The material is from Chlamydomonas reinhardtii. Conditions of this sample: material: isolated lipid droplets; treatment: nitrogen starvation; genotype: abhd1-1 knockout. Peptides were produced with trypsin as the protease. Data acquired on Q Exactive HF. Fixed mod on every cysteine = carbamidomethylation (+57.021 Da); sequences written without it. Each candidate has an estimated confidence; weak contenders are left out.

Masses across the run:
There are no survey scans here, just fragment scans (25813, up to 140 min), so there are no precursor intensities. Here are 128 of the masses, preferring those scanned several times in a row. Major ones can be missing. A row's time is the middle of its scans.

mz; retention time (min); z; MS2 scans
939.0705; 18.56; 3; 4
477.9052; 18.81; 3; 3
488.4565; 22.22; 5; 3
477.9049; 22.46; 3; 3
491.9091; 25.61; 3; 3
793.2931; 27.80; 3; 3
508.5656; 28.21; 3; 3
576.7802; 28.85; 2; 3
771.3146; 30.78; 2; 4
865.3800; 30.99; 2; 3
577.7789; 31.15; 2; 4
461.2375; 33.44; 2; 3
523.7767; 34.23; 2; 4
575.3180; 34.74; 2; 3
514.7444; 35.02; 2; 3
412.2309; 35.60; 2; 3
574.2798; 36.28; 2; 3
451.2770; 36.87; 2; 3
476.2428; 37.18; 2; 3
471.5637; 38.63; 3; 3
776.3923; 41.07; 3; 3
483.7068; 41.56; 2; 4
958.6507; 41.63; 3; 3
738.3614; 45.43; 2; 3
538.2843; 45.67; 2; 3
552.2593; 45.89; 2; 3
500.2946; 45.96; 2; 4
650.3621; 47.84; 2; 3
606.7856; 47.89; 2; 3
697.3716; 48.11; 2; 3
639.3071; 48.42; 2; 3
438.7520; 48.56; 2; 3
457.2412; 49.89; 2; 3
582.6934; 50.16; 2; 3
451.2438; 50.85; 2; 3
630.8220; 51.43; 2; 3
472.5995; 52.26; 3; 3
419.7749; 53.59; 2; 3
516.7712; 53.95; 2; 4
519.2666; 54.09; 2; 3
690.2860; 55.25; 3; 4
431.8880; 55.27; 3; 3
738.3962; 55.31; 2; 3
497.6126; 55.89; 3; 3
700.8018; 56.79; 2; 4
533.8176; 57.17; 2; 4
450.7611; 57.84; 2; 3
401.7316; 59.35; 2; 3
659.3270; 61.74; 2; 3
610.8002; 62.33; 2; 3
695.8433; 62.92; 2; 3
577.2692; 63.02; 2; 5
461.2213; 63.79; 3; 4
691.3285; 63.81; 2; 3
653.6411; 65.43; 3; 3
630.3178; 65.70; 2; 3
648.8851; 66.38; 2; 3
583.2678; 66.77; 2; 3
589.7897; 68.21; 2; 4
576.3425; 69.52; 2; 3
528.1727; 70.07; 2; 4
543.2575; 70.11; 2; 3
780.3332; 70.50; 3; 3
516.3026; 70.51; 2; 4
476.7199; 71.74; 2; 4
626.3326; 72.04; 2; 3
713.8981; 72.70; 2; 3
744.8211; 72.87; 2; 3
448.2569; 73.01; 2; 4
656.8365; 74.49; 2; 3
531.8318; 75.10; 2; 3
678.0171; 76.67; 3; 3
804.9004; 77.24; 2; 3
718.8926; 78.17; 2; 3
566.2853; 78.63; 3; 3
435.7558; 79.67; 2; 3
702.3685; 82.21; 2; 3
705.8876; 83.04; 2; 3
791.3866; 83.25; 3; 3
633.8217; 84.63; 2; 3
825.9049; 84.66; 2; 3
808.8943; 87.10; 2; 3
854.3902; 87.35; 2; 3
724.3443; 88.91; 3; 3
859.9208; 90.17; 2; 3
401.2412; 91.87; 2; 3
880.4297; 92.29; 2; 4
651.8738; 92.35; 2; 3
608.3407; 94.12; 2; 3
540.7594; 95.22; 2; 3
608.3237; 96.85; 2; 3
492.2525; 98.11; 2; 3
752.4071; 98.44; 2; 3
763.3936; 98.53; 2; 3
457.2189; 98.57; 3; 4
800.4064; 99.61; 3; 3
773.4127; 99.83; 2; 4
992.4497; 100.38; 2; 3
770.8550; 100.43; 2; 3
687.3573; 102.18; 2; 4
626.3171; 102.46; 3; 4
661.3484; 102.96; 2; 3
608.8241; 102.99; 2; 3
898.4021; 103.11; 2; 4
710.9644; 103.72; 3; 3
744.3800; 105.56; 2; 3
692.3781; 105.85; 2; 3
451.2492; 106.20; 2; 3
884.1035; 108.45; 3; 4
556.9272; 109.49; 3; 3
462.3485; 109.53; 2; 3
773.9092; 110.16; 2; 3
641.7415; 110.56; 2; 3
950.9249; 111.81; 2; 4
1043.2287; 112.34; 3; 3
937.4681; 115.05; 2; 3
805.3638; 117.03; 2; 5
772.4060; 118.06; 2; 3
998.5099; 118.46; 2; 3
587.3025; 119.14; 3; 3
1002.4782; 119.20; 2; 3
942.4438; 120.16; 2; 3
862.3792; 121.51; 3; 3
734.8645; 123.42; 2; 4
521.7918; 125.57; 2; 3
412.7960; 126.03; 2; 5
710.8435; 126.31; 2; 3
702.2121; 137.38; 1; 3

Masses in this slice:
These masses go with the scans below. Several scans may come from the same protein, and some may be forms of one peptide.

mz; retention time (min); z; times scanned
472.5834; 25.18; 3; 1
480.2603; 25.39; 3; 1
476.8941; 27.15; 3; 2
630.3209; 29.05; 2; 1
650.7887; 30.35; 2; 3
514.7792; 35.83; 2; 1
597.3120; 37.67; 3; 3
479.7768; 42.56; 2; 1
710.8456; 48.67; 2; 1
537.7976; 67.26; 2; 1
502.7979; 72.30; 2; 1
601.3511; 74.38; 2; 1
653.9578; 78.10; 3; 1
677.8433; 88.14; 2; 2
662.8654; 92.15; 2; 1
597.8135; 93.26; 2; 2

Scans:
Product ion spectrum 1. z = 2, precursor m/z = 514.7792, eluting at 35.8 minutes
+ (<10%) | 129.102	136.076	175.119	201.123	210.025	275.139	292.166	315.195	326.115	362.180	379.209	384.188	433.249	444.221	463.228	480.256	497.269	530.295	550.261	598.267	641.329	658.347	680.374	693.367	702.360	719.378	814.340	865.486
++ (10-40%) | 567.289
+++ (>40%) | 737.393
Assignment: YKGISTGFR, high
Protein: CR057 protein (CHLRE_03g172300v5, Q84X74)
Fragment matches: [(175.119, "y1"), (379.209, "y3"), (480.256, "y4"), (567.289, "y5"), (680.374, "y6"), (737.393, "y7"), (865.486, "y8"), (433.249, "y8++"), (292.166, "b2"), (362.180, "y3-NH3"), (463.228, "y4-NH3"), (550.261, "y5-NH3"), (719.378, "y7-H2O"), (275.139, "b2-NH3"), (201.123, "int IS"), (136.076, "imm Y")]

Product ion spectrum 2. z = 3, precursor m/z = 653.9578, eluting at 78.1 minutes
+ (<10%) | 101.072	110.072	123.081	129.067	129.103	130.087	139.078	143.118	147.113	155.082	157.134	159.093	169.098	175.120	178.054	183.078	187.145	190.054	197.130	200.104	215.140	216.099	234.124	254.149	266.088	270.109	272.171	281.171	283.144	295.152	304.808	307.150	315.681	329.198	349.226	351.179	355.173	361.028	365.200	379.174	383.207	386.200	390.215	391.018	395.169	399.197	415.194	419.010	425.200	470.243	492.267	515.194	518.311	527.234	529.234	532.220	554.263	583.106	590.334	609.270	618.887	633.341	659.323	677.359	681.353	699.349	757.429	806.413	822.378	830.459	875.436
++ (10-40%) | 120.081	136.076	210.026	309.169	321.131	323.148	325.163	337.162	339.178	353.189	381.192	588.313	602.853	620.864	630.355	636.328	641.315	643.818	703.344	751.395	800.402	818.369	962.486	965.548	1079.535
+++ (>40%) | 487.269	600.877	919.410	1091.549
Assignment: AQQAAM[Oxidation]NFYTDDTPGWK, high
Protein: Protein transport protein Sec61 subunit beta (SEC61B, A8I6P9)
Fragment matches: [(147.113, "y1"), (390.215, "y3"), (487.269, "y4"), (588.313, "y5"), (703.344, "y6"), (818.369, "y7"), (919.410, "y8"), (200.104, "b2"), (399.197, "b4"), (470.243, "b5"), (129.103, "y1-H2O"), (130.087, "y1-NH3"), (183.078, "b2-NH3"), (381.192, "b4-H2O"), (101.072, "imm Q"), (120.081, "imm F"), (136.076, "imm Y"), (159.093, "imm W")]

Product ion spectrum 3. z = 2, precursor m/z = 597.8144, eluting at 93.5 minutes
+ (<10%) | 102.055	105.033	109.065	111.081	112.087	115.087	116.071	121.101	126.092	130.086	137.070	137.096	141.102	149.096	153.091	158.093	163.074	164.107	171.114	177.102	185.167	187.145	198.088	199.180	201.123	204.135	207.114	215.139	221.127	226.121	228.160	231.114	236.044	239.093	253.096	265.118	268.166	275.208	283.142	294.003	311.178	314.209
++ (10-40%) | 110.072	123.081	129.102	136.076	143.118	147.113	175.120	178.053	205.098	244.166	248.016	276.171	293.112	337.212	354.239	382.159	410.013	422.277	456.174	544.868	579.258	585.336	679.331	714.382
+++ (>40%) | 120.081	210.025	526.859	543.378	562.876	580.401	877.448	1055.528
Assignment: FGLYEYFKK, high
Protein: CR057 protein (CHLRE_03g172300v5, Q84X74)
Fragment matches: [(147.113, "y1"), (275.208, "y2"), (422.277, "y3"), (585.336, "y4"), (714.382, "y5"), (877.448, "y6"), (205.098, "b2"), (129.102, "y1-H2O"), (130.086, "y1-NH3"), (177.102, "a2"), (456.174, "int YEY"), (102.055, "imm E"), (120.081, "imm F"), (136.076, "imm Y")]

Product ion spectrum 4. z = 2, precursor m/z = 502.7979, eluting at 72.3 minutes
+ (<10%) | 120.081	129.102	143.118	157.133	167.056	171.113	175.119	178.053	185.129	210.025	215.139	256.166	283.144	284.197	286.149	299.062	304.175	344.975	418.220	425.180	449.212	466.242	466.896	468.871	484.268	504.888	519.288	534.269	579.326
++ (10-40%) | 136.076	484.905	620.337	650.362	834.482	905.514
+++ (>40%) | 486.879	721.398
Assignment: VALAALYQR, high
Protein: Uncharacterized protein (CHLRE_07g340850v5, A8ITR3)
Fragment matches: [(175.119, "y1"), (466.242, "y3"), (579.326, "y4"), (650.362, "y5"), (721.398, "y6"), (834.482, "y7"), (905.514, "y8"), (171.113, "b2"), (284.197, "b3"), (286.149, "y2-NH3"), (449.212, "y3-NH3"), (143.118, "a2"), (157.133, "int AL-CO"), (185.129, "int AL"), (256.166, "int ALA"), (136.076, "imm Y")]

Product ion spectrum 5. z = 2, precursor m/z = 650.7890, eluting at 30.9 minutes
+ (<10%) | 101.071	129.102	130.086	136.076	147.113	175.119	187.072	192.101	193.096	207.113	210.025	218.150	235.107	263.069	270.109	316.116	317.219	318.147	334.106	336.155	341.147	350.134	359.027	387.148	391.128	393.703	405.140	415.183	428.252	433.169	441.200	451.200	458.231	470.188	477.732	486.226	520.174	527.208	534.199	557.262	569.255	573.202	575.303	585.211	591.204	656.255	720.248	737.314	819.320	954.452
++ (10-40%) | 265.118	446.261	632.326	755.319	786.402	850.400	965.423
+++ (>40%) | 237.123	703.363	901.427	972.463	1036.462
Assignment: TYADM[Oxidation]AGEEVAK, high
Protein: CR057 protein (CHLRE_03g172300v5, Q84X74)
Fragment matches: [(147.113, "y1"), (218.150, "y2"), (317.219, "y3"), (446.261, "y4"), (575.303, "y5"), (632.326, "y6"), (703.363, "y7"), (850.400, "y8"), (965.423, "y9"), (1036.462, "y10"), (265.118, "b2"), (336.155, "b3"), (129.102, "y1-H2O"), (130.086, "y1-NH3"), (428.252, "y4-H2O"), (786.402, "y8-CH4SO"), (901.427, "y9-CH4SO"), (972.463, "y10-CH4SO"), (318.147, "b3-H2O"), (433.169, "b4-H2O"), (237.123, "a2"), (187.072, "int AD"), (207.113, "int YA-CO"), (235.107, "int YA"), (263.069, "int DM[Oxidation]"), (316.116, "int GEE"), (334.106, "int ADM[Oxidation]"), (350.134, "int YAD"), (391.128, "int DM[Oxidation]AG"), (415.183, "int GEEV"), (136.076, "imm Y")]

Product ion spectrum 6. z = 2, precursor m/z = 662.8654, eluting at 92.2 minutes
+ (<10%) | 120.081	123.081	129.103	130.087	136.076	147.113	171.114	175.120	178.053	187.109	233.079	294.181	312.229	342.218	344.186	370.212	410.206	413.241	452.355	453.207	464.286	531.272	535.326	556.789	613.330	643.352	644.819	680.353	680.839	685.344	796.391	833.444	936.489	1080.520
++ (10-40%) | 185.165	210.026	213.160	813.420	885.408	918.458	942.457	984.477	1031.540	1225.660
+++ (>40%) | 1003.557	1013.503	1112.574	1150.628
Assignment: VLVAEQGAAGLFK with a sodium ion in place of a proton (+21.982 Da) (unlocalised), fairly high
Protein: CR057 protein (CHLRE_03g172300v5, Q84X74)
Fragment matches: [(147.113, "y1"), (294.181, "y2"), (464.286, "y4"), (535.326, "y5"), (942.457, "y9"), (1013.503, "y10"), (1112.574, "y11"), (556.789, "y11++"), (1225.660, "y12"), (613.330, "y12++"), (213.160, "b2"), (312.229, "b3"), (918.458, "b10"), (1031.540, "b11"), (129.103, "y1-H2O"), (130.087, "y1-NH3"), (185.165, "a2"), (1003.557, "a11"), (171.114, "int VA"), (120.081, "imm F")]

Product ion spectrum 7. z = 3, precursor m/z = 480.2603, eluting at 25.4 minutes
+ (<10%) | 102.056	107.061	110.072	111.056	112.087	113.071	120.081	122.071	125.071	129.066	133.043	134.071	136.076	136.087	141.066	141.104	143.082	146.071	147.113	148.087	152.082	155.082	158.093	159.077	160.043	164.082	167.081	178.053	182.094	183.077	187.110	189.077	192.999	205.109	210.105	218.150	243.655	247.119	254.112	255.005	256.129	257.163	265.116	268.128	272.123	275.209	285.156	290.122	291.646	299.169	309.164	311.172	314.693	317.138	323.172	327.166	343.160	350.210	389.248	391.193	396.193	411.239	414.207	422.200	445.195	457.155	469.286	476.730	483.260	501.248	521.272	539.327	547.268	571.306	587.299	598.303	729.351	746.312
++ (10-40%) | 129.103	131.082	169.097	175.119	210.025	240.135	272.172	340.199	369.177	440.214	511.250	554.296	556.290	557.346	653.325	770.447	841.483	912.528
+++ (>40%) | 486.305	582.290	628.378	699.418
Assignment: SAPAAEAAAAAAPNKK, high
Protein: dolichyl-diphosphooligosaccharide--protein glycotransferase (CHLRE_07g330100v5, A0A2K3DJV9)
Fragment matches: [(147.113, "y1"), (275.209, "y2"), (389.248, "y3"), (486.305, "y4"), (243.655, "y4++"), (557.346, "y5"), (628.378, "y6"), (314.693, "y6++"), (699.418, "y7"), (350.210, "y7++"), (770.447, "y8"), (841.483, "y9"), (912.528, "y10"), (159.077, "b2"), (256.129, "b3"), (327.166, "b4"), (129.103, "y1-H2O"), (141.066, "b2-H2O"), (131.082, "a2"), (299.169, "a4"), (141.104, "int AP-CO"), (143.082, "int AA"), (169.097, "int AP"), (240.135, "int APA"), (254.112, "int AAE-H2O"), (272.123, "int AAE"), (285.156, "int AAAA"), (311.172, "int APAA"), (340.199, "int PNK"), (343.160, "int AAEA"), (369.177, "int PAAE"), (411.239, "int APNK"), (440.214, "int PAAEA"), (511.250, "int PAAEAA"), (102.056, "imm E")]

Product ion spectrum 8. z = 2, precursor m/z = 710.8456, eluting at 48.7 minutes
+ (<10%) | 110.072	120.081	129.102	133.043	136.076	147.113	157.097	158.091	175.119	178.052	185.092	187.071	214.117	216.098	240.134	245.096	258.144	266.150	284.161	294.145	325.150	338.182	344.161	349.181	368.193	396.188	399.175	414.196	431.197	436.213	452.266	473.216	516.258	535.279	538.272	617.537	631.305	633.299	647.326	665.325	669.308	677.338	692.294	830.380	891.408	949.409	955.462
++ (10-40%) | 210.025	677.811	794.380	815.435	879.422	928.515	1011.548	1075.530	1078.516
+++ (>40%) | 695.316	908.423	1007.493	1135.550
Assignment: EGVGAVNVCVSSSR, high
Fragment matches: [(175.119, "y1"), (349.181, "y3"), (436.213, "y4"), (535.279, "y5"), (695.316, "y6"), (794.380, "y7"), (908.423, "y8"), (1007.493, "y9"), (1078.516, "y10"), (1135.550, "y11"), (187.071, "b2"), (414.196, "b5"), (158.091, "y1-NH3"), (891.408, "y8-NH3"), (325.150, "b4-H2O"), (396.188, "b5-H2O"), (258.144, "a3"), (129.102, "int GV-CO"), (157.097, "int GV"), (214.117, "int VN"), (473.216, "int VNVC"), (133.043, "imm C(cam)")]

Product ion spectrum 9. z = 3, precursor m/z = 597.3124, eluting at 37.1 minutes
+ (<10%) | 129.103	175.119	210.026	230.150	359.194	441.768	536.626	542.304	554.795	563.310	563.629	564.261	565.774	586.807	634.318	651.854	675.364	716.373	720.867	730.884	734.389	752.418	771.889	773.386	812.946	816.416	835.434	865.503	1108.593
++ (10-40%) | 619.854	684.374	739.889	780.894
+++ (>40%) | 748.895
Assignment: TKEEINELNRM[Oxidation]IQR, fairly high
Fragment matches: [(175.119, "y1"), (651.854, "y10++"), (716.373, "y11++"), (780.894, "y12++"), (563.629, "y13+++"), (230.150, "b2"), (359.194, "b3"), (816.416, "y6-NH3"), (619.854, "y10-CH4SO++"), (684.374, "y11-CH4SO++"), (748.895, "y12-CH4SO++"), (771.889, "y12-H2O++")]

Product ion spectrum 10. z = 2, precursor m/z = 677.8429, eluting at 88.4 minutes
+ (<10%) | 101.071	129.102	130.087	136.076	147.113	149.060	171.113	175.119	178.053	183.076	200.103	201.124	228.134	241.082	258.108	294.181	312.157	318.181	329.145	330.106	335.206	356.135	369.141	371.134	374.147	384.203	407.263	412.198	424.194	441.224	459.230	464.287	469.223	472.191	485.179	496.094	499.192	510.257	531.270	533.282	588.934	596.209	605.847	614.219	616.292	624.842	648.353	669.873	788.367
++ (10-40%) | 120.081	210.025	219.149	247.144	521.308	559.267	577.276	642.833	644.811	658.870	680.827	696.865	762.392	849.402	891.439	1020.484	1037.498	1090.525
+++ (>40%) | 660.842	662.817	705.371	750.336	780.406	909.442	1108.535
Assignment: FVAQEGW[Oxidation]GGLFK, medium
Protein: CR057 protein (CHLRE_03g172300v5, Q84X74), if the peptide is right
Fragment matches: [(147.113, "y1"), (294.181, "y2"), (407.263, "y3"), (464.287, "y4"), (521.308, "y5"), (780.406, "y7"), (909.442, "y8"), (1037.498, "y9"), (1108.535, "y10"), (247.144, "b2"), (318.181, "b3"), (129.102, "y1-H2O"), (130.087, "y1-NH3"), (891.439, "y8-H2O"), (1020.484, "y9-NH3"), (510.257, "y9-H2O++"), (1090.525, "y10-H2O"), (219.149, "a2"), (171.113, "int VA"), (200.103, "int AQ"), (228.134, "int GGL"), (258.108, "int QE"), (329.145, "int AQE"), (374.147, "int GW[Oxidation]GG"), (101.071, "imm Q"), (120.081, "imm F")]

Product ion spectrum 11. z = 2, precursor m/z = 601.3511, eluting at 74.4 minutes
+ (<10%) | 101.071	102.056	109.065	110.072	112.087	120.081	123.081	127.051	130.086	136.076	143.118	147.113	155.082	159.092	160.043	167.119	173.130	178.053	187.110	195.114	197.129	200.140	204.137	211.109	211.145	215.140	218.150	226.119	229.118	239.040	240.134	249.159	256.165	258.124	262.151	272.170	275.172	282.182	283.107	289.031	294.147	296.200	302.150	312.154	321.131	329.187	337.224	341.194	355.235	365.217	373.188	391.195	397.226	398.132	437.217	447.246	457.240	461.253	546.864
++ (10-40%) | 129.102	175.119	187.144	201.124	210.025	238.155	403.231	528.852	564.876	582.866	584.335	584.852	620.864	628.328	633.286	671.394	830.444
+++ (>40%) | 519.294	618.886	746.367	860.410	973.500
Assignment: [Formyl]-VKVQTVPGFAK, medium / VK[Formyl]VQTVPGFAK, very low
Protein: CR057 protein (CHLRE_03g172300v5, Q84X74)
Fragment matches (first sequence): [(147.113, "y1"), (218.150, "y2"), (365.217, "y3"), (519.294, "y5"), (256.165, "b2"), (355.235, "b3"), (584.335, "b5"), (129.102, "y1-H2O"), (130.086, "y1-NH3"), (200.140, "y2-H2O"), (201.124, "y2-NH3"), (830.444, "y8-NH3"), (238.155, "b2-H2O"), (337.224, "b3-H2O"), (302.150, "int PGF"), (373.188, "int PGFA"), (101.071, "imm Q"), (120.081, "imm F")]

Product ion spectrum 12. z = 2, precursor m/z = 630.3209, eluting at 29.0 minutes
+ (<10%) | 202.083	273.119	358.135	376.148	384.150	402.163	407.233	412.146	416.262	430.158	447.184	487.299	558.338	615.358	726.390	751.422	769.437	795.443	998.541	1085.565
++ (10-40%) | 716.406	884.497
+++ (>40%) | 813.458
Assignment: SSSNAPTGAAGALR, high
Protein: Protein transport protein Sec61 subunit beta (SEC61B, A8I6P9)
Fragment matches: [(416.262, "y4"), (487.299, "y5"), (558.338, "y6"), (615.358, "y7"), (716.406, "y8"), (813.458, "y9"), (407.233, "y9++"), (884.497, "y10"), (998.541, "y11"), (1085.565, "y12"), (376.148, "b4"), (447.184, "b5"), (795.443, "y9-H2O"), (358.135, "b4-H2O"), (430.158, "b5-NH3"), (202.083, "int SN"), (273.119, "int SNA")]

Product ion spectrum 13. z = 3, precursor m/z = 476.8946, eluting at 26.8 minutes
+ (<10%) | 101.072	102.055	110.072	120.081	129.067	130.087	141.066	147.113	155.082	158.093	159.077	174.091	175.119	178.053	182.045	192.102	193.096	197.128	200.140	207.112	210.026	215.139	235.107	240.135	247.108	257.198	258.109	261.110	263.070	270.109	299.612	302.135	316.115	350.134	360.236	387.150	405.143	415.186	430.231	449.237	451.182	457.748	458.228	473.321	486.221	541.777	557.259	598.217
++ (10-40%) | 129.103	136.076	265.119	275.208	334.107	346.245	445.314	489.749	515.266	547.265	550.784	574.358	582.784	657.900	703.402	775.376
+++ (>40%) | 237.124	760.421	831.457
Against scan 5, this peptide measures about 128.10 Da heavier. The peaks in common include scan 5's b2 and y1. Moved by the same mass: scan 5's y2 to 346.245 (y3 here), y3 to 445.314 (y4 here), y4 to 574.358 (y5 here), y5 to 703.402 (y6 here), y6 to 760.421 (y7 here).
Assignment: TYADM[Oxidation]AGEEVAKK, high
Protein: CR057 protein (CHLRE_03g172300v5, Q84X74)
Fragment matches: [(147.113, "y1"), (275.208, "y2"), (346.245, "y3"), (445.314, "y4"), (574.358, "y5"), (703.402, "y6"), (760.421, "y7"), (831.457, "y8"), (489.749, "y9++"), (547.265, "y10++"), (582.784, "y11++"), (265.119, "b2"), (451.182, "b4"), (598.217, "b5"), (129.103, "y1-H2O"), (130.087, "y1-NH3"), (257.198, "y2-H2O"), (457.748, "y9-CH4SO++"), (515.266, "y10-CH4SO++"), (550.784, "y11-CH4SO++"), (247.108, "b2-H2O"), (237.124, "a2"), (101.072, "int AG-CO"), (129.067, "int AG"), (200.140, "int AK"), (207.112, "int YA-CO"), (235.107, "int YA"), (258.109, "int AGE"), (263.070, "int DM[Oxidation]"), (316.115, "int GEE"), (334.107, "int ADM[Oxidation]"), (350.134, "int YAD"), (387.150, "int AGEE"), (405.143, "int ADM[Oxidation]A"), (415.186, "int GEEV"), (102.055, "imm E"), (136.076, "imm Y")]

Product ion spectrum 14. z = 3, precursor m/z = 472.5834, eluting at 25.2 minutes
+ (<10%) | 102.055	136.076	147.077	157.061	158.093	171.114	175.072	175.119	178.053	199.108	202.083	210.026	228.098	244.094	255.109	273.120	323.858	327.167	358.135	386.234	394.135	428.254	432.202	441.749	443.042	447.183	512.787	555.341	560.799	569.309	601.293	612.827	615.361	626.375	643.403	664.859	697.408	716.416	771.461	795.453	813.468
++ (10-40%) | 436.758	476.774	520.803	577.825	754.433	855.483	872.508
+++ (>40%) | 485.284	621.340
Compared with scan 12, this peptide measures about 156.10 Da heavier. Recurring here: scan 12's b5. Moved by the same mass, divided by the ion's charge: scan 12's y5 to 643.403 (y6 here), y7 to 771.461 (y8 here), y8 to 872.508 (y9 here), y9++ to 485.284 (y10++ here).
Assignment: SSSNAPTGAAGALRR, high
Protein: Protein transport protein Sec61 subunit beta (SEC61B, A8I6P9)
Fragment matches: [(175.119, "y1"), (643.403, "y6"), (771.461, "y8"), (386.234, "y8++"), (872.508, "y9"), (436.758, "y9++"), (485.284, "y10++"), (520.803, "y11++"), (577.825, "y12++"), (621.340, "y13++"), (664.859, "y14++"), (175.072, "b2"), (447.183, "b5"), (158.093, "y1-NH3"), (555.341, "y5-NH3"), (626.375, "y6-NH3"), (697.408, "y7-NH3"), (754.433, "y8-NH3"), (855.483, "y9-NH3"), (476.774, "y10-NH3++"), (569.309, "y12-NH3++"), (612.827, "y13-NH3++"), (157.061, "b2-H2O"), (244.094, "b3-H2O"), (358.135, "b4-H2O"), (147.077, "a2"), (171.114, "int PT-CO"), (199.108, "int PT"), (202.083, "int SN"), (255.109, "int SNA-H2O"), (273.120, "int SNA"), (327.167, "int APTG")]

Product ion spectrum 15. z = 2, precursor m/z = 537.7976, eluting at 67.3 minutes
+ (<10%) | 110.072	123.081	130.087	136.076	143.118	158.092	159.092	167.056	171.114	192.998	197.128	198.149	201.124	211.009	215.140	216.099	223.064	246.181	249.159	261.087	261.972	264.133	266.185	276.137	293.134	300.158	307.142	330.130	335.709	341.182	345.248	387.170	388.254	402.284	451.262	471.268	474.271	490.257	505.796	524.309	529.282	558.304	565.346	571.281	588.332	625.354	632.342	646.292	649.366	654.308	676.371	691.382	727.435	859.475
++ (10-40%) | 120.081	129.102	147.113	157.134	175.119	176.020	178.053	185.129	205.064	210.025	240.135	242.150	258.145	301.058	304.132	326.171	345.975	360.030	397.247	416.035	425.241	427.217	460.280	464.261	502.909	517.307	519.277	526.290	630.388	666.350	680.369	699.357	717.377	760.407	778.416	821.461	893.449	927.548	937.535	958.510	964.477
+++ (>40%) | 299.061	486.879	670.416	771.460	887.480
Assignment: M[Oxidation]GVTPLDVVK, high
Protein: CR057 protein (CHLRE_03g172300v5, Q84X74)
Fragment matches: [(147.113, "y1"), (246.181, "y2"), (345.248, "y3"), (460.280, "y4"), (670.416, "y6"), (335.709, "y6++"), (771.460, "y7"), (927.548, "y9"), (205.064, "b2"), (304.132, "b3"), (129.102, "y1-H2O"), (130.087, "y1-NH3"), (240.135, "b3-CH4SO"), (341.182, "b4-CH4SO"), (387.170, "b4-H2O"), (666.350, "b7-CH4SO"), (276.137, "a3"), (505.796, "precursor-CH4SO++"), (529.282, "precursor-NH3++"), (258.145, "int GVT"), (326.171, "int PLD"), (425.241, "int PLDV"), (427.217, "int TPLD"), (524.309, "int PLDVV")]

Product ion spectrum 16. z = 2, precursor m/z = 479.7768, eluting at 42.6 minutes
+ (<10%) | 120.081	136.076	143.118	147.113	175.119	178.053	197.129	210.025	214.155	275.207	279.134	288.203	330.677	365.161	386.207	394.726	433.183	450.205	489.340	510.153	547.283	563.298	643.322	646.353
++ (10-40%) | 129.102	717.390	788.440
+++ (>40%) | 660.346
Assignment: GIKPLW[Dioxidation]GR, fairly high
Protein: CR057 protein (CHLRE_03g172300v5, Q84X74)
Fragment matches: [(175.119, "y1"), (450.205, "y3"), (563.298, "y4"), (660.346, "y5"), (330.677, "y5++"), (788.440, "y6"), (394.726, "y6++"), (433.183, "y3-NH3"), (643.322, "y5-NH3"), (386.207, "y6-NH3++"), (143.118, "a2")]

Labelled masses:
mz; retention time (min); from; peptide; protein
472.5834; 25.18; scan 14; SSSNAPTGAAGALRR; SEC61B
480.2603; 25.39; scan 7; SAPAAEAAAAAAPNKK; dolichyl-diphosphooligosaccharide--protein glycotransferase (A0A2K3DJV9)
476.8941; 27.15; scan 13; TYADM[Oxidation]AGEEVAKK; CR057 protein (Q84X74)
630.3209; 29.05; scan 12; SSSNAPTGAAGALR; SEC61B
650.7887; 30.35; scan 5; TYADM[Oxidation]AGEEVAK; CR057 protein (Q84X74)
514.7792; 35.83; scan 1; YKGISTGFR; CR057 protein (Q84X74)
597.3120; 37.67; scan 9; TKEEINELNRM[Oxidation]IQR; -
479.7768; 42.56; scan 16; GIKPLW[Dioxidation]GR; CR057 protein (Q84X74)
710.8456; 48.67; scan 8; EGVGAVNVCVSSSR; -
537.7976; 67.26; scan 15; M[Oxidation]GVTPLDVVK; CR057 protein (Q84X74)
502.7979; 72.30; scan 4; VALAALYQR; Uncharacterized protein (A8ITR3)
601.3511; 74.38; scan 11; [Formyl]-VKVQTVPGFAK (site uncertain); CR057 protein (Q84X74)
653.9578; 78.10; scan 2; AQQAAM[Oxidation]NFYTDDTPGWK; SEC61B
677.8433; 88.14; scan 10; FVAQEGW[Oxidation]GGLFK (uncertain); CR057 protein (Q84X74), if the peptide is right
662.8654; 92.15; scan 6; VLVAEQGAAGLFK and a sodium ion in place of a proton (+21.982 Da), position not fixed by the fragments; CR057 protein (Q84X74)
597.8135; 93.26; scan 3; FGLYEYFKK; CR057 protein (Q84X74)

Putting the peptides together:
- Scans 1, 3, 5, 6, 11, 13, 15 and 16: 8 peptides of CR057 protein (CHLRE_03g172300v5, Q84X74). These scans cover residues 78-87, 97-118, 135-156, 185-195 and 216-223 of its 351 residues. Scan 10 may belong here too.
- Scans 2, 12 and 14: 3 peptides of Protein transport protein Sec61 subunit beta (SEC61B, A8I6P9). These scans cover residues 18-32 and 46-62 of its 89 residues.